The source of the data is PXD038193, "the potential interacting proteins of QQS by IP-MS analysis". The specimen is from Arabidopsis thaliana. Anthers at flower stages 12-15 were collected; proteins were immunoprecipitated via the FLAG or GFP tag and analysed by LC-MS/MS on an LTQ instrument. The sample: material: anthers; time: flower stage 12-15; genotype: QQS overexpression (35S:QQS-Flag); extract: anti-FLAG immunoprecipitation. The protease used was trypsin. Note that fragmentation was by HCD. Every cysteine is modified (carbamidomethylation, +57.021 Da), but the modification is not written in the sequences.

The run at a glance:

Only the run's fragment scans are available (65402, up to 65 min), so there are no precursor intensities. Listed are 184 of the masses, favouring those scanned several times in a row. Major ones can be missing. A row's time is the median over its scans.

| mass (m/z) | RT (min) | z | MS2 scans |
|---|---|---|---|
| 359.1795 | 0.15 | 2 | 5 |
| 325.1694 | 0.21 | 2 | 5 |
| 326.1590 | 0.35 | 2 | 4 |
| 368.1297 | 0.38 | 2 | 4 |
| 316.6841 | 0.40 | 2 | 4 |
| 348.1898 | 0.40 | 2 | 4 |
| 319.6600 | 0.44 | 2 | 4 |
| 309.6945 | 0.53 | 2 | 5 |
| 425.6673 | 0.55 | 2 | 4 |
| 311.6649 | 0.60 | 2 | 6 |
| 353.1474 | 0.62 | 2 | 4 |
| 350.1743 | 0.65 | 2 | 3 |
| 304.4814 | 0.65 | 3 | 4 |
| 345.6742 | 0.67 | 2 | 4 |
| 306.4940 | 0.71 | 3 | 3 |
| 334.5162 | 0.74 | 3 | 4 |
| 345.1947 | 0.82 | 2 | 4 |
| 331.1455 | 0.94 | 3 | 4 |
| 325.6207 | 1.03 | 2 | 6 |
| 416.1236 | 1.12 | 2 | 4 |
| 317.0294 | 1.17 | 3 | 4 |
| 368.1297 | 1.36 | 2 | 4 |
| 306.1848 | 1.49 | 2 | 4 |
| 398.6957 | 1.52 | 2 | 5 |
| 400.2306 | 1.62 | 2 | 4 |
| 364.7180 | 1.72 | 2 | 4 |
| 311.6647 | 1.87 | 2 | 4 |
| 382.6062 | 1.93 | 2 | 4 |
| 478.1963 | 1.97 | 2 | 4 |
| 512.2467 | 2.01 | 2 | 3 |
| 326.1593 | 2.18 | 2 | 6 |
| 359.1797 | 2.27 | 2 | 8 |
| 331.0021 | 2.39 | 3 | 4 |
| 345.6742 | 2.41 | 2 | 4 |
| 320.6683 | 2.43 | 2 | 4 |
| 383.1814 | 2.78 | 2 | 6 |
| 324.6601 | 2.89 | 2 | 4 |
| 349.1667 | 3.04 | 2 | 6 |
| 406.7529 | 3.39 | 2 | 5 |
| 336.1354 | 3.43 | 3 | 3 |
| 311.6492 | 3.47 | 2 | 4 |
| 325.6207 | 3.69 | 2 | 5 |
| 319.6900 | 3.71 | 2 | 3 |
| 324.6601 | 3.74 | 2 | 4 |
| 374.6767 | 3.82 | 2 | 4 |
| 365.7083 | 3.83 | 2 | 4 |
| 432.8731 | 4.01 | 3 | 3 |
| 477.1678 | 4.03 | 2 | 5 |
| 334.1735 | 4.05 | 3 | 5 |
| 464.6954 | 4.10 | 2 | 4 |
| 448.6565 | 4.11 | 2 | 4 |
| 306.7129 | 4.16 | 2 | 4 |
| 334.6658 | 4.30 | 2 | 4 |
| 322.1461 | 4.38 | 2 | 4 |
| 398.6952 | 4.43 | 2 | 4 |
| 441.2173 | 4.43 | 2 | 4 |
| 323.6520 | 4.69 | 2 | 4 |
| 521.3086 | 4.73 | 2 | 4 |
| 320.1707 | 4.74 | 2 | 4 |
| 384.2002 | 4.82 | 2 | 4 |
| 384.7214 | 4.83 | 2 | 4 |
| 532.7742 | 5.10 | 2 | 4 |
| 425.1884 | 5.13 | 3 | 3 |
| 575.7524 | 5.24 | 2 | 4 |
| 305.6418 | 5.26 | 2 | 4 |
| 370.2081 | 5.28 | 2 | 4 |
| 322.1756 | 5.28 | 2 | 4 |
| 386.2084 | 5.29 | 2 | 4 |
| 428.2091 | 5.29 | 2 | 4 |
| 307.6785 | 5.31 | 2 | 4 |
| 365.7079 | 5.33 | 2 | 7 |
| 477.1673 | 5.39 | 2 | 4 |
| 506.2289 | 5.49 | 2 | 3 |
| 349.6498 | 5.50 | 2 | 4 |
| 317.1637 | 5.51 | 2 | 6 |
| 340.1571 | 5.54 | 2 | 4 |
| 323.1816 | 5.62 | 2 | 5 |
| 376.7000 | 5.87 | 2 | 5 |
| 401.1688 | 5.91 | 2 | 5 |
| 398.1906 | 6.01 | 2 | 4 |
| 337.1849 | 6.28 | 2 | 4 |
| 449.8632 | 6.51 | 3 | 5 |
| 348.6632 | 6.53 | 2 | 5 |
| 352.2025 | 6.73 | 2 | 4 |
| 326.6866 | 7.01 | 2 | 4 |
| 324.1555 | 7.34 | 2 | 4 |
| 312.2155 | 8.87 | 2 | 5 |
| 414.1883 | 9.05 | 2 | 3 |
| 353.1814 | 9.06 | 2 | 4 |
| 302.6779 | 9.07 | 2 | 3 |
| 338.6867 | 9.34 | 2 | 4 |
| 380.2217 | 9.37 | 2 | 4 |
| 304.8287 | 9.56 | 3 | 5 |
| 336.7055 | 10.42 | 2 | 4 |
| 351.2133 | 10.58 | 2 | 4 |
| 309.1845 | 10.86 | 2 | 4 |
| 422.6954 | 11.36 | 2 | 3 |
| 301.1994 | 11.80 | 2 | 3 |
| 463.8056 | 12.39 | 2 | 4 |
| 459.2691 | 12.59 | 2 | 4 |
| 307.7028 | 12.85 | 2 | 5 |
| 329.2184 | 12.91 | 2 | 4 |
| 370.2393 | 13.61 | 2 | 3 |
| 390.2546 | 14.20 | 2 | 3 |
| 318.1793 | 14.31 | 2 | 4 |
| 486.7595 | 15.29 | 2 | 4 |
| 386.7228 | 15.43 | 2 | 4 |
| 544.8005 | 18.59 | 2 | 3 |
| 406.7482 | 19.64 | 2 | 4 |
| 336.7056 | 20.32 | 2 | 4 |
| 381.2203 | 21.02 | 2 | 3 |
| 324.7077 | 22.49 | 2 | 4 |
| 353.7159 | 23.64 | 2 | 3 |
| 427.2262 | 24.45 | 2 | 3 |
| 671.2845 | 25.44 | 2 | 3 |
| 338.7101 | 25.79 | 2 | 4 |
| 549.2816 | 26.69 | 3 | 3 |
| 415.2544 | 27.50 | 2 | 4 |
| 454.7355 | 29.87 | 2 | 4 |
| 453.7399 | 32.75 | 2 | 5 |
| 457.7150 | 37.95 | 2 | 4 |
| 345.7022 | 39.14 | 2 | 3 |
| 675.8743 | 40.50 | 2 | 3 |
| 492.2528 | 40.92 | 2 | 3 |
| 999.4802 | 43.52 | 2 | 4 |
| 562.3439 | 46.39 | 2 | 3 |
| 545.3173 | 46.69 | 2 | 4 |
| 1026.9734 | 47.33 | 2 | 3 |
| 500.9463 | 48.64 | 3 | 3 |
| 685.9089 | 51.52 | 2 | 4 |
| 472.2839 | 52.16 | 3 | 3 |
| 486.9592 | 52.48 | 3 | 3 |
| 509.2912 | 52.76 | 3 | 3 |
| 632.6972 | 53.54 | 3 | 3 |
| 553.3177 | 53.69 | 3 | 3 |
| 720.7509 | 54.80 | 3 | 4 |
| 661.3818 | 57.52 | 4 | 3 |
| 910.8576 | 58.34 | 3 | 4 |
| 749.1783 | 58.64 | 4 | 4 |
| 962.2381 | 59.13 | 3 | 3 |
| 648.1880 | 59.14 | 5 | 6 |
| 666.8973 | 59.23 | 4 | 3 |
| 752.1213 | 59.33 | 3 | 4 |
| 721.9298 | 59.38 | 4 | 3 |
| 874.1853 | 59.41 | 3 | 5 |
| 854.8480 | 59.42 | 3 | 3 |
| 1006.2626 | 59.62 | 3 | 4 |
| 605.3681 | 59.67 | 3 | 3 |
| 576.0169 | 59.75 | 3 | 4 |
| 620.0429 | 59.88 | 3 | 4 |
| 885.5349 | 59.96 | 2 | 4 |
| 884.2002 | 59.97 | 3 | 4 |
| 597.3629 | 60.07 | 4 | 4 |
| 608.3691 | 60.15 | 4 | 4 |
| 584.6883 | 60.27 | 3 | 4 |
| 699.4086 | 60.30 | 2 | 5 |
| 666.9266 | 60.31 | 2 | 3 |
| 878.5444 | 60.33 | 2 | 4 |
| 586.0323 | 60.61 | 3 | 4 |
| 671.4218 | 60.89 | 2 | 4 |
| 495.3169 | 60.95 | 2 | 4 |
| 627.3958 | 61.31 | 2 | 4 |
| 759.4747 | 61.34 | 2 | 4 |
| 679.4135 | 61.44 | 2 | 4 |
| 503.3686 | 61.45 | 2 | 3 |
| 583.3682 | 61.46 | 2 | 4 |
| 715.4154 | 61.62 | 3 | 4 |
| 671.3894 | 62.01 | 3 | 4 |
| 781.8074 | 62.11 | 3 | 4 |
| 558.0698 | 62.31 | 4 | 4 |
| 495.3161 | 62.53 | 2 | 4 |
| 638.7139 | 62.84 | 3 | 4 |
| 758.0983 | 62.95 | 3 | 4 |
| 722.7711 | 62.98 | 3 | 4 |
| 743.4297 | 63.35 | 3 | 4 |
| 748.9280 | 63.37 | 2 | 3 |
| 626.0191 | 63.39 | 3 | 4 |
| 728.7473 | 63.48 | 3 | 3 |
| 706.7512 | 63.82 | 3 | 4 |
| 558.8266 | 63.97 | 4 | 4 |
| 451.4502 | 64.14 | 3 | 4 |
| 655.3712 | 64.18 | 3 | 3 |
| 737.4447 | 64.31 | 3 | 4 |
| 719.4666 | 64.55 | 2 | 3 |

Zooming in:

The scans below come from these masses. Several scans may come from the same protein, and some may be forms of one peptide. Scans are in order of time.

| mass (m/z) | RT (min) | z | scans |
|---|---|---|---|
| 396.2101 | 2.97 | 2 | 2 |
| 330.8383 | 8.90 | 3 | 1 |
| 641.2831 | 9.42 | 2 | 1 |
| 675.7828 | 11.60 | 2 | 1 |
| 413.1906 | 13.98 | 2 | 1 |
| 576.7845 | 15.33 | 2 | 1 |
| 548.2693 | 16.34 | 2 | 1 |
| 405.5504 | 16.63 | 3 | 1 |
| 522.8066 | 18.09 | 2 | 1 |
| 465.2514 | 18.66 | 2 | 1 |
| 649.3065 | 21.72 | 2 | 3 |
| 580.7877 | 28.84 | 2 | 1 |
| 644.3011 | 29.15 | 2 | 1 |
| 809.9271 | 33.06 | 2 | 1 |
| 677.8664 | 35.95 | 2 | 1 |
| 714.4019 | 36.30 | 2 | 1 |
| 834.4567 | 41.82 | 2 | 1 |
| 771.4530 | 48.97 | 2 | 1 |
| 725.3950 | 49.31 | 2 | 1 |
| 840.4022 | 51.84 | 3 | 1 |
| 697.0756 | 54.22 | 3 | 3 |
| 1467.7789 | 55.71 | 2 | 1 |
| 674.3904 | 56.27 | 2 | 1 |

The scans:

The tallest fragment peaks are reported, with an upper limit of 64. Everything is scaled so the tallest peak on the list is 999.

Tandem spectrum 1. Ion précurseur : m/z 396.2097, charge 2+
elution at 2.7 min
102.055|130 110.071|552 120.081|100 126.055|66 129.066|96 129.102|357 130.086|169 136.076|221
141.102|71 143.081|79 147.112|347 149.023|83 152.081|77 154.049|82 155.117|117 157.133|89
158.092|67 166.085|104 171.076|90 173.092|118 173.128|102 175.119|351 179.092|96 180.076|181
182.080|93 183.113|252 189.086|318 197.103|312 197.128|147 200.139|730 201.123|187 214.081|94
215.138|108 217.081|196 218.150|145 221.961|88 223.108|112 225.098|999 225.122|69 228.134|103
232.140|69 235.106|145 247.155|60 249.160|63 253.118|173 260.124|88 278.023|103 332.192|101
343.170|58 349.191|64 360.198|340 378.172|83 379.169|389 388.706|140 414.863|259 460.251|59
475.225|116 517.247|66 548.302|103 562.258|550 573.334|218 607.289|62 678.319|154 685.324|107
Assignments:
147.112	y1+
332.192	y3+
460.251	y4+
678.319	y6+
201.123	b2+
129.102	y1-H2O+
130.086	y1-NH3+
183.113	b2-H2O+
173.128	a2+
Candidates:
1. LSMQANK (0.75)

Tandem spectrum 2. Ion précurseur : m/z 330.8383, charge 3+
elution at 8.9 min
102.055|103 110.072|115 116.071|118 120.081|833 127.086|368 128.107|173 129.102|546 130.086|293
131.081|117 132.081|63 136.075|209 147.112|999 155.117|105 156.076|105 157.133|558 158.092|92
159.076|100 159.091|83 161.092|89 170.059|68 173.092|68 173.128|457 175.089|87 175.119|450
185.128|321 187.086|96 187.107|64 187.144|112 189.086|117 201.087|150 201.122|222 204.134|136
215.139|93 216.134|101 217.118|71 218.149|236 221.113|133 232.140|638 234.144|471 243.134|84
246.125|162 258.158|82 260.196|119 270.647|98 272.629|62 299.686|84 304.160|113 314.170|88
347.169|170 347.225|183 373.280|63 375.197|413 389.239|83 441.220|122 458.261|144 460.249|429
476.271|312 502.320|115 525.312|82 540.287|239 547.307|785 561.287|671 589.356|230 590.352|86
Assignments: no assignments
Candidates: not identified

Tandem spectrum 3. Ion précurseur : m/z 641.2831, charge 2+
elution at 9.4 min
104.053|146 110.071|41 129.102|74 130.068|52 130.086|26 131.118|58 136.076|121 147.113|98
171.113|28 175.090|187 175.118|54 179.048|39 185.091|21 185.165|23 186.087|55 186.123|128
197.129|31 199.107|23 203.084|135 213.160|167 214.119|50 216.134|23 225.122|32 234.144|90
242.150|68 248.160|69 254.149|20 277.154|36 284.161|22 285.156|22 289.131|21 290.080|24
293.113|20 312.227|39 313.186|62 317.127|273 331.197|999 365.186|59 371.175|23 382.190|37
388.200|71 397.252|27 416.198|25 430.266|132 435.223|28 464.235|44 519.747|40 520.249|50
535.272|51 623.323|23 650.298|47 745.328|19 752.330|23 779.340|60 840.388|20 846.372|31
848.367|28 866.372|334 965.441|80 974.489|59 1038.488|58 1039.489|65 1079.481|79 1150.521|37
Assignments:
147.113	y1+
248.160	y2+
464.235	y4+
535.272	y5+
650.298	y6+
779.340	y7+
866.372	y8+
965.441	y9+
1079.481	y10+
1150.521	y11+
203.084	b2+
317.127	b3+
416.198	b4+
129.102	y1-H2O+
130.086	y1-NH3+
848.367	y8-H2O+
175.090	a2+
289.131	a3+
388.200	a4+
285.156	int(ANV)
104.053	Imm-M
Candidates:
1. MANVSEDASETK (0.99)
From: UTP--glucose-1-phosphate uridylyltransferase 1 (UGP1, P57751)

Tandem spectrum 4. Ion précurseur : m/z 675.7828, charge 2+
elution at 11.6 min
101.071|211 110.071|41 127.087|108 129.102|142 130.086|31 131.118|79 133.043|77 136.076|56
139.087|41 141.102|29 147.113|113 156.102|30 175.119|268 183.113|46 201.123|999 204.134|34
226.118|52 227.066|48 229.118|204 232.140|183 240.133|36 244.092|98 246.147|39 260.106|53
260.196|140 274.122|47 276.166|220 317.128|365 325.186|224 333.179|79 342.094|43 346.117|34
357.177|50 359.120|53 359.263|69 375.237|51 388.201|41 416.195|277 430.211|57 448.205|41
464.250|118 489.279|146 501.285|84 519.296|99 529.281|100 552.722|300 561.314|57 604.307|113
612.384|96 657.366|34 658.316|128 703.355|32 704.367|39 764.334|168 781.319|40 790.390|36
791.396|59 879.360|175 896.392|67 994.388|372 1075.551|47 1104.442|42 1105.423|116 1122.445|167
Assignments:
175.119	y1+
276.166	y2+
375.237	y3+
489.279	y4+
604.307	y5+
764.334	y6+
879.360	y7+
994.388	y8+
1122.445	y9+
229.118	b2+
357.177	b3+
1104.442	y9-H2O+
1105.423	y9-NH3+
552.722	y9-H2O++
201.123	a2+
244.092	int(QD)
359.120	int(QDD)
101.071	Imm-Q
133.043	Imm-C(cam)
Candidates:
1. DIQDDCDNVTR (0.99)
From: Arogenate dehydratase/prephenate dehydratase 2, chloroplastic (ADT2, Q9SSE7)

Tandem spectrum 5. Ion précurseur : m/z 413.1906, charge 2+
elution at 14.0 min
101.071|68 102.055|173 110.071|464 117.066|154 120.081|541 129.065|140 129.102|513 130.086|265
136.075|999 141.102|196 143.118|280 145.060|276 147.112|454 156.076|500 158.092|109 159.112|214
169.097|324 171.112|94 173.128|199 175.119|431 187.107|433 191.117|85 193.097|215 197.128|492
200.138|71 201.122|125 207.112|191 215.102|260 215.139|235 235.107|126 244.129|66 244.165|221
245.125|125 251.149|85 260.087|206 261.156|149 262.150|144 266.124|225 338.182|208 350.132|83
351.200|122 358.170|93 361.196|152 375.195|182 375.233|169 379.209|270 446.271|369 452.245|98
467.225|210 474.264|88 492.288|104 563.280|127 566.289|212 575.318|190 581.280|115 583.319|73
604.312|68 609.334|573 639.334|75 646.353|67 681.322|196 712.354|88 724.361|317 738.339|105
Assignments:
175.119	y1+
338.182	y2+
467.225	y3+
566.289	y4+
681.322	y5+
738.339	y6+
145.060	b2+
260.087	b3+
158.092	y1-NH3+
117.066	a2+
102.055	Imm-E
136.075	Imm-Y
Candidates:
1. SGDVEYR (0.99)
From: Glycine-rich RNA-binding protein 7 (RBG7, Q03250)

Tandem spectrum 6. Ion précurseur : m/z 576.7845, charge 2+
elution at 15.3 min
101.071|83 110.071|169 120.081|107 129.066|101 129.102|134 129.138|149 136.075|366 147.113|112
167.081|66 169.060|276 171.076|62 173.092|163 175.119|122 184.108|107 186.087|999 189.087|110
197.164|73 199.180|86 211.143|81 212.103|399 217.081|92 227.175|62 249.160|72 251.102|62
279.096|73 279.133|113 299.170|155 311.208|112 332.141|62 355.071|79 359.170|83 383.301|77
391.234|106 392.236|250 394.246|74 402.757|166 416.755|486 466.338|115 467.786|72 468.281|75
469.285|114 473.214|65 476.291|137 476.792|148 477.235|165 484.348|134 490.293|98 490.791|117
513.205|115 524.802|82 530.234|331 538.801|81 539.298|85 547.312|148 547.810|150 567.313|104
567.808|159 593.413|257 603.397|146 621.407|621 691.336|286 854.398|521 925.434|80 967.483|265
Assignments:
175.119	y1+
691.336	y6+
854.398	y7+
967.483	y8+
186.087	b2+
299.170	b3+
169.060	b2-NH3+
101.071	Imm-Q
136.075	Imm-Y
Candidates:
1. GQIYDVSQSR (0.99)
From: Membrane steroid-binding protein 2 (MSBP2, Q9M2Z4)

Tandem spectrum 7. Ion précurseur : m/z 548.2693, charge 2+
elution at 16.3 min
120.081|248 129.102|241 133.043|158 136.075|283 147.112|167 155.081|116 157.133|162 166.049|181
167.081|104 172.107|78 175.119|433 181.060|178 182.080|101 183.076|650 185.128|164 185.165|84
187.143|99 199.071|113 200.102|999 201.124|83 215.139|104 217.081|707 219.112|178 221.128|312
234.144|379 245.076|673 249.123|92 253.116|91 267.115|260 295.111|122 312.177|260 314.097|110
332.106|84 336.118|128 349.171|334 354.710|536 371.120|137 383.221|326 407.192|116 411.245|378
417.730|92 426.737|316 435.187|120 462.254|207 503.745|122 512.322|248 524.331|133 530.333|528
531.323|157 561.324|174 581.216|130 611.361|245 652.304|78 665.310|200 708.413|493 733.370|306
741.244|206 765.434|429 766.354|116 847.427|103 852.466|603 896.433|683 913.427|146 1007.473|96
Assignments:
147.112	y1+
234.144	y2+
349.171	y3+
462.254	y4+
561.324	y5+
733.370	y7+
896.433	y8+
200.102	b2+
129.102	y1-H2O+
1007.473	y9-NH3+
503.745	y9-H2O++
183.076	b2-NH3+
172.107	a2+
336.118	int(YGD)
435.187	int(YGDV)
136.075	Imm-Y
Candidates:
1. AQYGDVIDSK (0.99)
From: Glycine-rich RNA-binding protein 7 (RBG7, Q03250)

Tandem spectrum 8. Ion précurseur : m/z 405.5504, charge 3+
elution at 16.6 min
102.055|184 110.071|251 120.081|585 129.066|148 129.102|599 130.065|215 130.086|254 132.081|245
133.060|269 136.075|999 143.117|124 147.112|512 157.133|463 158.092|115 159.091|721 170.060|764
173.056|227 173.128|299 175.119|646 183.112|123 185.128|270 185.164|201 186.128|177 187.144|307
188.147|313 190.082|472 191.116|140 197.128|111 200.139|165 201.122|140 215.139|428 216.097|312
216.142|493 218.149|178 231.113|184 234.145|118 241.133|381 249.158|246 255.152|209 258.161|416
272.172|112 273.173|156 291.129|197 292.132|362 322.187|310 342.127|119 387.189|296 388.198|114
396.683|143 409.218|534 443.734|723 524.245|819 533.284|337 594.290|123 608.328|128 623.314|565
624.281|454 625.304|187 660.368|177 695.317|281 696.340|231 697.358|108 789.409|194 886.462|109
Assignments:
175.119	y1+
273.173	y4++
660.368	y5+
789.409	y6+
886.462	y7+
443.734	y7++
216.097	b2+
158.092	y1-NH3+
102.055	Imm-E
Candidates:
1. TNLPEDLKER (0.90)
From: Chloroplast stem-loop binding protein of 41 kDa a, chloroplastic (CSP41A, Q9LYA9)

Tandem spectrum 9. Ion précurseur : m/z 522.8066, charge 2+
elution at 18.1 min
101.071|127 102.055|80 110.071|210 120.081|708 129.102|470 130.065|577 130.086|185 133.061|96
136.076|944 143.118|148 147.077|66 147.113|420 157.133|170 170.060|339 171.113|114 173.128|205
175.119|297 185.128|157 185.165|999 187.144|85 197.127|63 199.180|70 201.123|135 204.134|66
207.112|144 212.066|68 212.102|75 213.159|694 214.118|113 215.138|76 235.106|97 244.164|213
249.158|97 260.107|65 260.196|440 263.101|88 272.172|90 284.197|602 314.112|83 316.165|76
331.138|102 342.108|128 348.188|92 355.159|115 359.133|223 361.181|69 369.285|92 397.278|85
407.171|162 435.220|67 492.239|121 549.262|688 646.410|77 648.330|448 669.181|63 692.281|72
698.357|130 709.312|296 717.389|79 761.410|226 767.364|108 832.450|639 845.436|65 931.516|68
Assignments:
147.113	y1+
204.134	y2+
348.188	y4+
435.220	y5+
492.239	y6+
549.262	y7+
648.330	y8+
761.410	y9+
832.450	y10+
931.516	y11+
213.159	b2+
284.197	b3+
397.278	b4+
129.102	y1-H2O+
130.086	y1-NH3+
185.165	a2+
369.285	a4+
214.118	int(VGG)
Candidates:
1. IVALVGGSGSGK (0.99)
From: Phosphatidylserine decarboxylase proenzyme 2 (PSD2, A0A7G2F3P2)

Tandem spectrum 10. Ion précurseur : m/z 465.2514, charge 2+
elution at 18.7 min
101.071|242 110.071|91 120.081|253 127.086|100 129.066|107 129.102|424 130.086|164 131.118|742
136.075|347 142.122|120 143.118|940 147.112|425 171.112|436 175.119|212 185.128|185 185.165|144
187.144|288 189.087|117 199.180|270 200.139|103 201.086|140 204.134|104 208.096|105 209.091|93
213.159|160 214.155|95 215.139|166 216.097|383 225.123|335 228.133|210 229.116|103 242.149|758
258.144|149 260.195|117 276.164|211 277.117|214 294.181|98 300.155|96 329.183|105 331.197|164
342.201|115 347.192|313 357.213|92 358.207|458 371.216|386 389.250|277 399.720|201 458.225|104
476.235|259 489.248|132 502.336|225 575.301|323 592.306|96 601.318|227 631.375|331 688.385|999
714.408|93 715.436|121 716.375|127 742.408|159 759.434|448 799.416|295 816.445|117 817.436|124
Assignments:
147.112	y1+
260.195	y2+
601.318	y5+
714.408	y6+
216.097	b2+
329.183	b3+
129.102	y1-H2O+
130.086	y1-NH3+
357.213	y3-H2O+
Candidates:
1. TNLPEDLK (0.45)
From: Chloroplast stem-loop binding protein of 41 kDa a, chloroplastic (CSP41A, Q9LYA9), if the peptide is right

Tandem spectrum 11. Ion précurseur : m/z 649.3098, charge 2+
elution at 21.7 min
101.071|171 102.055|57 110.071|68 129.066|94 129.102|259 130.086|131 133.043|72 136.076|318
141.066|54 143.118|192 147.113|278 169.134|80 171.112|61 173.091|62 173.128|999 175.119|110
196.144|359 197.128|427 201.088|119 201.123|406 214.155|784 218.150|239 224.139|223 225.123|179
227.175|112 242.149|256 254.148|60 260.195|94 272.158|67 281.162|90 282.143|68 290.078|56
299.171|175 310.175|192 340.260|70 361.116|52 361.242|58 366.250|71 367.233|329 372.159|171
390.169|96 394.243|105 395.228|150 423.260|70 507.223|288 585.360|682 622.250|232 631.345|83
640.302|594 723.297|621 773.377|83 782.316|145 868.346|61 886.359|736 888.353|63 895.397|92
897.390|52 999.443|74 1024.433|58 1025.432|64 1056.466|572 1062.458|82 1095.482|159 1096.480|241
Assignments:
147.113	y1+
218.150	y2+
507.223	y4+
622.250	y5+
723.297	y6+
886.359	y7+
999.443	y8+
1056.466	y9+
242.149	b2+
299.171	b3+
129.102	y1-H2O+
130.086	y1-NH3+
201.123	y2-NH3+
868.346	y7-H2O+
224.139	b2-H2O+
225.123	b2-NH3+
281.162	b3-H2O+
282.143	b3-NH3+
394.243	b4-H2O+
395.228	b4-NH3+
773.377	b7-H2O+
1062.458	b9-H2O+
101.071	a1+
214.155	a2+
640.302	p-H2O++
143.118	int(LG-CO)
171.112	int(LG)
173.091	int(EA-CO)
201.088	int(EA)
290.078	int(CE)
361.116	int(CEA)
102.055	Imm-E
133.043	Imm-C(cam)
136.076	Imm-Y
Candidates:
1. QLGLYTDCEAK (0.99)
From: Chalcone--flavanone isomerase 1 (CHI1, P41088)
Likely co-fragmented peptide: TVAEICCDSLK [z=2] - y2+ 260.195, b3+ 272.158, y6+ 782.316, y7+ 895.397, y9+ 1095.482

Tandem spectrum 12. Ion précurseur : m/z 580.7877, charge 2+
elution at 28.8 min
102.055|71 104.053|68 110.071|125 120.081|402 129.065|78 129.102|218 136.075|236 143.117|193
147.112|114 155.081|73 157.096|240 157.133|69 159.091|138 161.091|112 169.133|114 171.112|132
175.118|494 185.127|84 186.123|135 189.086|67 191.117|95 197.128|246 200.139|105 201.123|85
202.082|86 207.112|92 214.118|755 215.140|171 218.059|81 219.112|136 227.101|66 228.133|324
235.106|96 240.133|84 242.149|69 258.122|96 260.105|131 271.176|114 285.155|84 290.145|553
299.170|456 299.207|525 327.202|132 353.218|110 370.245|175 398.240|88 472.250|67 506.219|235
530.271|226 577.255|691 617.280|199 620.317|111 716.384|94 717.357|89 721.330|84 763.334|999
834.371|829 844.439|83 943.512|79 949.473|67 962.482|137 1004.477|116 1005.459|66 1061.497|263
Assignments:
175.118	y1+
290.145	y2+
506.219	y4+
577.255	y5+
763.334	y6+
834.371	y7+
1004.477	y9+
1061.497	y10+
157.096	b2+
214.118	b3+
327.202	b4+
398.240	b5+
129.102	a2+
186.123	a3+
299.207	a4+
370.245	a5+
143.117	int(GL-CO)
157.133	int(LA-CO)
171.112	int(GL)
185.127	int(LA)
228.133	int(GGL)
242.149	int(GLA)
258.122	int(AW)
299.170	int(GGLA)
159.091	Imm-W
Candidates:
1. VGGLAWATDDR (0.99)
From: Glycine-rich RNA-binding protein 7 (RBG7, Q03250)

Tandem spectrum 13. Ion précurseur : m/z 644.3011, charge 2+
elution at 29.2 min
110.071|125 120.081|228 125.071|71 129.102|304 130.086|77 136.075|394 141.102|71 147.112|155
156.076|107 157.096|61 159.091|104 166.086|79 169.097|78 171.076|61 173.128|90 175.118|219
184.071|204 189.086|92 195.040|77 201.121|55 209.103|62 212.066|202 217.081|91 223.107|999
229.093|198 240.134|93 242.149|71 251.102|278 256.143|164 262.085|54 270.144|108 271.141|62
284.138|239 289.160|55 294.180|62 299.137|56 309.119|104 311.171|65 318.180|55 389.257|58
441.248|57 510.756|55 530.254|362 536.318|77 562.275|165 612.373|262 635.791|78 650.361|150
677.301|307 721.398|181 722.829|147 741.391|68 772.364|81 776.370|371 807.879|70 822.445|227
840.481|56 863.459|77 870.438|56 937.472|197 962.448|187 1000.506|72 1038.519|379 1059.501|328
Assignments:
175.118	y1+
289.160	y2+
562.275	y4+
677.301	y5+
776.370	y6+
962.448	y7+
1059.501	y8+
530.254	y8++
229.093	b2+
212.066	b2-NH3+
309.119	b3-NH3+
159.091	Imm-W
Candidates:
1. NNPWVDCINR (0.99)
From: 3-ketoacyl-CoA synthase 10 (FDH, Q570B4)

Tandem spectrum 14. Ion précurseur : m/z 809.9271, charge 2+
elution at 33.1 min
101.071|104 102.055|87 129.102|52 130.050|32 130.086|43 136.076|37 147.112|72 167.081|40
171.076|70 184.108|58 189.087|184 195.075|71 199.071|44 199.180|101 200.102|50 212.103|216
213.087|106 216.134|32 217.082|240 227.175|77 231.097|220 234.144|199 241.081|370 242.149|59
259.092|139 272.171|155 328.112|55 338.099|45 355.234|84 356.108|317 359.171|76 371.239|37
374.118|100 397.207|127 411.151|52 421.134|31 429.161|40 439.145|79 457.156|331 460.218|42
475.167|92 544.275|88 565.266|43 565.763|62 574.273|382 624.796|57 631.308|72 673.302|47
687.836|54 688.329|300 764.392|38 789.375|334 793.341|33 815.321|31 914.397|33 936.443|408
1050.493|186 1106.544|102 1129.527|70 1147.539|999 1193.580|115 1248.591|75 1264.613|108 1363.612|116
Assignments:
272.171	y2+
371.239	y3+
764.392	y6+
936.443	y8+
1106.544	y10+
1193.580	y11+
1264.613	y12+
227.175	b2+
355.234	b3+
687.836	y13-H2O++
688.329	y13-NH3++
199.180	a2+
101.071	Imm-Q
102.055	Imm-E
136.076	Imm-Y
Candidates:
1. ILQASGIGDETYVPR (0.99)
From: 3-ketoacyl-CoA synthase 10 (FDH, Q570B4)

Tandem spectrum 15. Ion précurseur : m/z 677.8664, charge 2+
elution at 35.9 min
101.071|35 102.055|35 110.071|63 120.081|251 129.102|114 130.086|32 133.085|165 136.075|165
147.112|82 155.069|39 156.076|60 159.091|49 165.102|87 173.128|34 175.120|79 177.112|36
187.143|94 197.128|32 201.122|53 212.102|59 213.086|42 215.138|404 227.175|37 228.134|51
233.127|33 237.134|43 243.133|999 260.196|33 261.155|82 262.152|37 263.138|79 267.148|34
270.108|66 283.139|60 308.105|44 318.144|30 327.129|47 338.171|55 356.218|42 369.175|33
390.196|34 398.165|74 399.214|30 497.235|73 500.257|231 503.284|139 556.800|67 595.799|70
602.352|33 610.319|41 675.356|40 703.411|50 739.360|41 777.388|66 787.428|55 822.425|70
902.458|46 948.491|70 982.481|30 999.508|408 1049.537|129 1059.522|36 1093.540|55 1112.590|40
Assignments:
147.112	y1+
261.155	y2+
390.196	y3+
503.284	y4+
602.352	y5+
787.428	y7+
902.458	y8+
999.508	y9+
500.257	y9++
1112.590	y10+
556.800	y10++
243.133	b2+
356.218	b3+
129.102	y1-H2O+
130.086	y1-NH3+
982.481	y9-NH3+
215.138	a2+
213.086	int(PD)
327.129	int(PDN)
398.165	int(PDNA)
497.235	int(PDNAV)
610.319	int(PDNAVL)
102.055	Imm-E
Candidates:
1. LEIPDNAVLENK (0.99)
From: UTP--glucose-1-phosphate uridylyltransferase 1 (UGP1, P57751)

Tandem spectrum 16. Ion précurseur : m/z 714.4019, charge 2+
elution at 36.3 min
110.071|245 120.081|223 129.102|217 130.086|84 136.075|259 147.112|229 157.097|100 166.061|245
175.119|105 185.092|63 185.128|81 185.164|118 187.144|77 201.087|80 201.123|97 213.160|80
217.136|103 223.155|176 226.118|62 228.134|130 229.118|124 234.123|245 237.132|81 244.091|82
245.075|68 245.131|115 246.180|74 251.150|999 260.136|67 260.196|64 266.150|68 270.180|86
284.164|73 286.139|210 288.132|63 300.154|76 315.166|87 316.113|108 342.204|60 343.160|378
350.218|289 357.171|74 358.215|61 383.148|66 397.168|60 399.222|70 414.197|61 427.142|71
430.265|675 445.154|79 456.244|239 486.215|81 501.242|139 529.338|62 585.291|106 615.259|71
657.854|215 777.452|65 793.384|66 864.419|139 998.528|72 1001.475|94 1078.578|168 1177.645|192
Assignments:
147.112	y1+
246.180	y2+
430.265	y4+
529.338	y5+
777.452	y7+
1078.578	y10+
1177.645	y11+
657.854	y12++
251.150	b2+
350.218	b3+
998.528	b9+
129.102	y1-H2O+
130.086	y1-NH3+
223.155	a2+
157.097	int(PS-CO)
185.092	int(PS)
201.123	int(VT)
237.132	int(HV)
110.071	Imm-H
120.081	Imm-F
Candidates:
1. LHVDSVTFVPSVK (0.99)
From: Chalcone--flavanone isomerase 1 (CHI1, P41088)

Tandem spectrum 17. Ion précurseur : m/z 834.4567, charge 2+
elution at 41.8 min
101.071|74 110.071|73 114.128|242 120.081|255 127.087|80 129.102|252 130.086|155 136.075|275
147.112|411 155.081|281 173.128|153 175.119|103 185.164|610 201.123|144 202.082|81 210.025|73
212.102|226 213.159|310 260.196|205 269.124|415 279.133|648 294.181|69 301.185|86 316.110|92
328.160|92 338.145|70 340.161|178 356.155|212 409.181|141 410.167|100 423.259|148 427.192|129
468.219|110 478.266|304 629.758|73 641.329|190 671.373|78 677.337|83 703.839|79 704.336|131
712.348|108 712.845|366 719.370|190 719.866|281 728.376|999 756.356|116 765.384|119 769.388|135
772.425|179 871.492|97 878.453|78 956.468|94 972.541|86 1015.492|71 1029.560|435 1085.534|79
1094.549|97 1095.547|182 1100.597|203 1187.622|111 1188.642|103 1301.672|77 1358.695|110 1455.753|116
Assignments:
147.112	y1+
260.196	y2+
423.259	y3+
671.373	y5+
772.425	y6+
871.492	y7+
972.541	y8+
1029.560	y9+
1100.597	y10+
1187.622	y11+
1301.672	y12+
1358.695	y13+
1455.753	y14+
728.376	y14++
213.159	b2+
129.102	y1-H2O+
130.086	y1-NH3+
719.370	y14-H2O++
719.866	y14-NH3++
185.164	a2+
127.087	int(PG-CO)
155.081	int(PG)
173.128	int(TV-CO)
201.123	int(TV)
202.082	int(NS)
269.124	int(PGN)
356.155	int(PGNS)
427.192	int(PGNSA)
120.081	Imm-F
136.075	Imm-Y
Candidates:
1. LVPGNSAGTVTTFYLK (0.99)
From: Xyloglucan endotransglucosylase/hydrolase protein 24 (XTH24, P24806) (or a close relative)

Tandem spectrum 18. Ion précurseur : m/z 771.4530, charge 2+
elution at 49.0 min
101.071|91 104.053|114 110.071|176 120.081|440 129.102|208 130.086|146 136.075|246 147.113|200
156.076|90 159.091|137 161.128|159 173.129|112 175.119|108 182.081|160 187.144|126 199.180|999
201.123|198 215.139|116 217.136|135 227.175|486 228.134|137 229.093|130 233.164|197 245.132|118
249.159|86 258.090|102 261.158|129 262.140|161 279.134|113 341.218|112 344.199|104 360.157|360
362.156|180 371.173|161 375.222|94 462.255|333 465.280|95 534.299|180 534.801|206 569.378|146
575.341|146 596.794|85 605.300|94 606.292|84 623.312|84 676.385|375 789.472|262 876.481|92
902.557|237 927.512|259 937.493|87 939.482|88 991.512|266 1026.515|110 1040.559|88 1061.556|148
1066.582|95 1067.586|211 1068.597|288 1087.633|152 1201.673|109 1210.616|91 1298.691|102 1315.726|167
Assignments:
147.113	y1+
262.140	y2+
375.222	y3+
462.255	y4+
575.341	y5+
676.385	y6+
789.472	y7+
902.557	y8+
1087.633	y10+
1201.673	y11+
1315.726	y12+
227.175	b2+
341.218	b3+
129.102	y1-H2O+
130.086	y1-NH3+
1298.691	y12-NH3+
623.312	b6-NH3+
199.180	a2+
101.071	Imm-Q
Candidates:
1. ILNNGQLLTLSLDK (0.99)
From: Xyloglucan endotransglucosylase/hydrolase protein 24 (XTH24, P24806)

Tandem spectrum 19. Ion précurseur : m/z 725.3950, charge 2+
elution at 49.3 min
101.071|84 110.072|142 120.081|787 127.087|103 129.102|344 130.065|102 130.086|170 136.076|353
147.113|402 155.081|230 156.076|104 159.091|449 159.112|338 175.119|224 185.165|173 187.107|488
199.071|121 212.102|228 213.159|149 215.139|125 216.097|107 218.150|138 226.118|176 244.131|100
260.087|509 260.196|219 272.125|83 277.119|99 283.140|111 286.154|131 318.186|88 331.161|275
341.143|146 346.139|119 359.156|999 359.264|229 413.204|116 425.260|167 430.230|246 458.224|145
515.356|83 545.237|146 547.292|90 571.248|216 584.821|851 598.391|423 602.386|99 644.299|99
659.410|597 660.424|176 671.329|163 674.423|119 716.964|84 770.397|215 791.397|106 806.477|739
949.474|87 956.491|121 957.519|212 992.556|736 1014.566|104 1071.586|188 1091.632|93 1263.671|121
Assignments:
147.113	y1+
260.196	y2+
359.264	y3+
515.356	y5+
602.386	y6+
659.410	y7+
806.477	y8+
992.556	y9+
1091.632	y10+
1263.671	y12+
187.107	b2+
244.131	b3+
359.156	b4+
458.224	b5+
644.299	b6+
129.102	y1-H2O+
130.086	y1-NH3+
226.118	b3-H2O+
341.143	b4-H2O+
159.112	a2+
331.161	a4+
430.230	a5+
185.165	int(VL-CO)
213.159	int(VL)
260.087	int(SGD)
272.125	int(GDV)
286.154	int(VW)
120.081	Imm-F
159.091	Imm-W
Candidates:
1. VSGDVWFGSGVVLK (0.90)
From: UTP--glucose-1-phosphate uridylyltransferase 1 (UGP1, P57751)

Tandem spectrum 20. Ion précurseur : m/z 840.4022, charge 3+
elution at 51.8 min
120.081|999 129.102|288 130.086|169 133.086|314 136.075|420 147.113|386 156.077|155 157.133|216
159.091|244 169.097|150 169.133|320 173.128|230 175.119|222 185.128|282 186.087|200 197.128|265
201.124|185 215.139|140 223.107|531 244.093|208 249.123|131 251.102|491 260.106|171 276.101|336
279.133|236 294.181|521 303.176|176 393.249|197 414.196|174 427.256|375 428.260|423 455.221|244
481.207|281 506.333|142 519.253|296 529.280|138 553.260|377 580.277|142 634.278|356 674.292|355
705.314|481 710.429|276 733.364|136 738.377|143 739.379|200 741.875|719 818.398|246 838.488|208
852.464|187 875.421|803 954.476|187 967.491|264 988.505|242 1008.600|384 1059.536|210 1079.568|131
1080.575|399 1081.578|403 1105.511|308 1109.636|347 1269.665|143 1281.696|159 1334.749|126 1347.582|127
Assignments:
175.119	y1+
303.176	y2+
519.253	y4+
634.278	y5+
705.314	y6+
818.398	y7+
875.421	y8+
988.505	y9+
1059.536	y10+
1347.582	b13+
455.221	b6-H2O+
Candidates:
1. GSGGTLTCEQLNELALGLADSEQR (0.90)
From: UDP-glycosyltransferase 72B1 (UGT72B1, Q9M156)

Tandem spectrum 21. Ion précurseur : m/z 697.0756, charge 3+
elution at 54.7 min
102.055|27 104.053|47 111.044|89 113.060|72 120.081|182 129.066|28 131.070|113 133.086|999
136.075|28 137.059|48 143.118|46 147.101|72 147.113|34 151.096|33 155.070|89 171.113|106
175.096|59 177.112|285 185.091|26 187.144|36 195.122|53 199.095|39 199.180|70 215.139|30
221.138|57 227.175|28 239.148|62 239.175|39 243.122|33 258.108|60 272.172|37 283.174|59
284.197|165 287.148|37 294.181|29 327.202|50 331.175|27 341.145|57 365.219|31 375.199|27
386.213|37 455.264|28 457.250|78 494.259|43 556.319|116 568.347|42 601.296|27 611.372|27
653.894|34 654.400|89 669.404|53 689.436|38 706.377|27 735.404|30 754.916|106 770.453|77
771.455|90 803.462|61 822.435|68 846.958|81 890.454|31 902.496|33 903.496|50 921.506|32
Assignments:
147.113	y1+
365.219	y3+
494.259	y4+
803.462	y7+
754.916	y14++
846.958	y16++
903.496	y17++
171.113	b2+
284.197	b3+
143.118	a2+
102.055	Imm-E
104.053	Imm-M
120.081	Imm-F
Candidates:
1. VAIIPSPGMGHLIPLVEFAK (0.75)
From: UDP-glycosyltransferase 72B1 (UGT72B1, Q9M156), if the peptide is right

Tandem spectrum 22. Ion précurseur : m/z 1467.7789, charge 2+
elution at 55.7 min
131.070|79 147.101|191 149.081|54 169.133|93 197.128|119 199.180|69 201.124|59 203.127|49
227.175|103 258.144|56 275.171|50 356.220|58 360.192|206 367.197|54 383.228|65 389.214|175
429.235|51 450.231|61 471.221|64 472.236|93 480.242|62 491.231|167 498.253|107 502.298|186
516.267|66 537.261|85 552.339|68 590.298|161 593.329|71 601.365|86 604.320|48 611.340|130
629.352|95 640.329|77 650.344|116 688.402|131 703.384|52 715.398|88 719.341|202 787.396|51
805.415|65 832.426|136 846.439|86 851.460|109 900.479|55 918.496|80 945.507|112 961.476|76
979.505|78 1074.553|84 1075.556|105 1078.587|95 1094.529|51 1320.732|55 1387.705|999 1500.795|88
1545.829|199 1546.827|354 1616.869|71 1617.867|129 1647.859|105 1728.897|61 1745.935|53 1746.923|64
Assignments:
450.231	y4+
537.261	y5+
650.344	y6+
979.505	y9+
1094.529	y10+
1387.705	y13+
1500.795	y14+
1647.859	y15+
1746.923	y16+
201.124	b2+
429.235	b4+
516.267	b5+
629.352	b6+
900.479	b9+
1546.827	b15+
1728.897	y16-H2O+
498.253	b5-H2O+
611.340	b6-H2O+
472.236	int(PSSIS)
Candidates:
1. TVLDSLPSSISSVFLPPVDLTDLSSSTR at M+1 (0.99)
From: UDP-glycosyltransferase 72B1 (UGT72B1, Q9M156)

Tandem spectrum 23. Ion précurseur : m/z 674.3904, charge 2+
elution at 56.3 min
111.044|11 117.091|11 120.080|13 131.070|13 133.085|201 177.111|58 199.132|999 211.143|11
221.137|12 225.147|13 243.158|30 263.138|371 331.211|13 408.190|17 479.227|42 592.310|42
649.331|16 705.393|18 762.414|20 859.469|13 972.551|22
Assignments:
263.138	y2+
211.143	b2+
592.310	b5+
705.393	b6+
762.414	b7+
859.469	b8+
972.551	b9+
408.190	int(PFY)
479.227	int(PFYA)
649.331	int(PFYAIG)
120.080	Imm-F
Candidates:
1. IPFYAIGPIIPF (0.99)
From: UDP-glycosyltransferase 86A2 (UGT86A2, Q9ZUV0)

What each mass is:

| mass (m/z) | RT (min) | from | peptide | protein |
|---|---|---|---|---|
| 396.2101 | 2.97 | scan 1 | LSMQANK (uncertain) | - |
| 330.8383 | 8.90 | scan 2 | not assigned | - |
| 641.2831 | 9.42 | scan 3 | MANVSEDASETK | UGP1 |
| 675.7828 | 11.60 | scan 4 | DIQDDCDNVTR | ADT2 |
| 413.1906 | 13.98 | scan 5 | SGDVEYR | RBG7 |
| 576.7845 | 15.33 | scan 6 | GQIYDVSQSR | MSBP2 |
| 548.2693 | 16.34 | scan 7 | AQYGDVIDSK | RBG7 |
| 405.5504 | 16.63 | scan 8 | TNLPEDLKER | CSP41A |
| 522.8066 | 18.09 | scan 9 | IVALVGGSGSGK | PSD2 |
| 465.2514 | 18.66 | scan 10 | TNLPEDLK (only a guess) | CSP41A, if the peptide is right |
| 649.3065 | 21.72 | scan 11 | QLGLYTDCEAK | CHI1 |
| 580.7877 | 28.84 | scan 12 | VGGLAWATDDR | RBG7 |
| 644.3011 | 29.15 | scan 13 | NNPWVDCINR | FDH |
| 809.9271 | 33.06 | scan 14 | ILQASGIGDETYVPR | FDH |
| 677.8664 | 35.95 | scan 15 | LEIPDNAVLENK | UGP1 |
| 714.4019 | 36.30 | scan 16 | LHVDSVTFVPSVK | CHI1 |
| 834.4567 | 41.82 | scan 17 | LVPGNSAGTVTTFYLK | XTH24 (or a close relative) |
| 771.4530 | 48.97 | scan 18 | ILNNGQLLTLSLDK | XTH24 |
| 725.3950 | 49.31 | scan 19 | VSGDVWFGSGVVLK | UGP1 |
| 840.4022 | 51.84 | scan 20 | GSGGTLTCEQLNELALGLADSEQR | UGT72B1 |
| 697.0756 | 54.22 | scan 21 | VAIIPSPGMGHLIPLVEFAK (uncertain) | UGT72B1, if the peptide is right |
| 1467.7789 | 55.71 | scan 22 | TVLDSLPSSISSVFLPPVDLTDLSSSTR at M+1 | UGT72B1 |
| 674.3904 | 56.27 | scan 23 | IPFYAIGPIIPF | UGT86A2 |

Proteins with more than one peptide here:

- Scans 3, 15 and 19: 3 peptides of UTP--glucose-1-phosphate uridylyltransferase 1 (UGP1, P57751). These scans cover residues 64-75, 425-438 and 451-462 of its 470 residues.
- Scans 5, 7 and 12: 3 peptides of Glycine-rich RNA-binding protein 7 (RBG7, Q03250). These scans cover residues 3-9, 12-22 and 29-38 of its 176 residues.
- Scans 11 and 16: 2 peptides of Chalcone--flavanone isomerase 1 (CHI1, P41088). These scans cover residues 19-31 and 131-141 of its 246 residues.
- Scans 13 and 14: 2 peptides of 3-ketoacyl-CoA synthase 10 (FDH, Q570B4). These scans cover residues 163-177 and 536-545 of its 550 residues.
- Scans 17 and 18: 2 peptides of Xyloglucan endotransglucosylase/hydrolase protein 24 (XTH24, P24806). These scans cover residues 39-52 and 75-90 of its 269 residues. 1 of the peptides could also come from a close relative.
- Scans 20 and 22: 2 peptides of UDP-glycosyltransferase 72B1 (UGT72B1, Q9M156). These scans cover residues 54-81 and 276-299 of its 480 residues. Scan 21 may belong here too.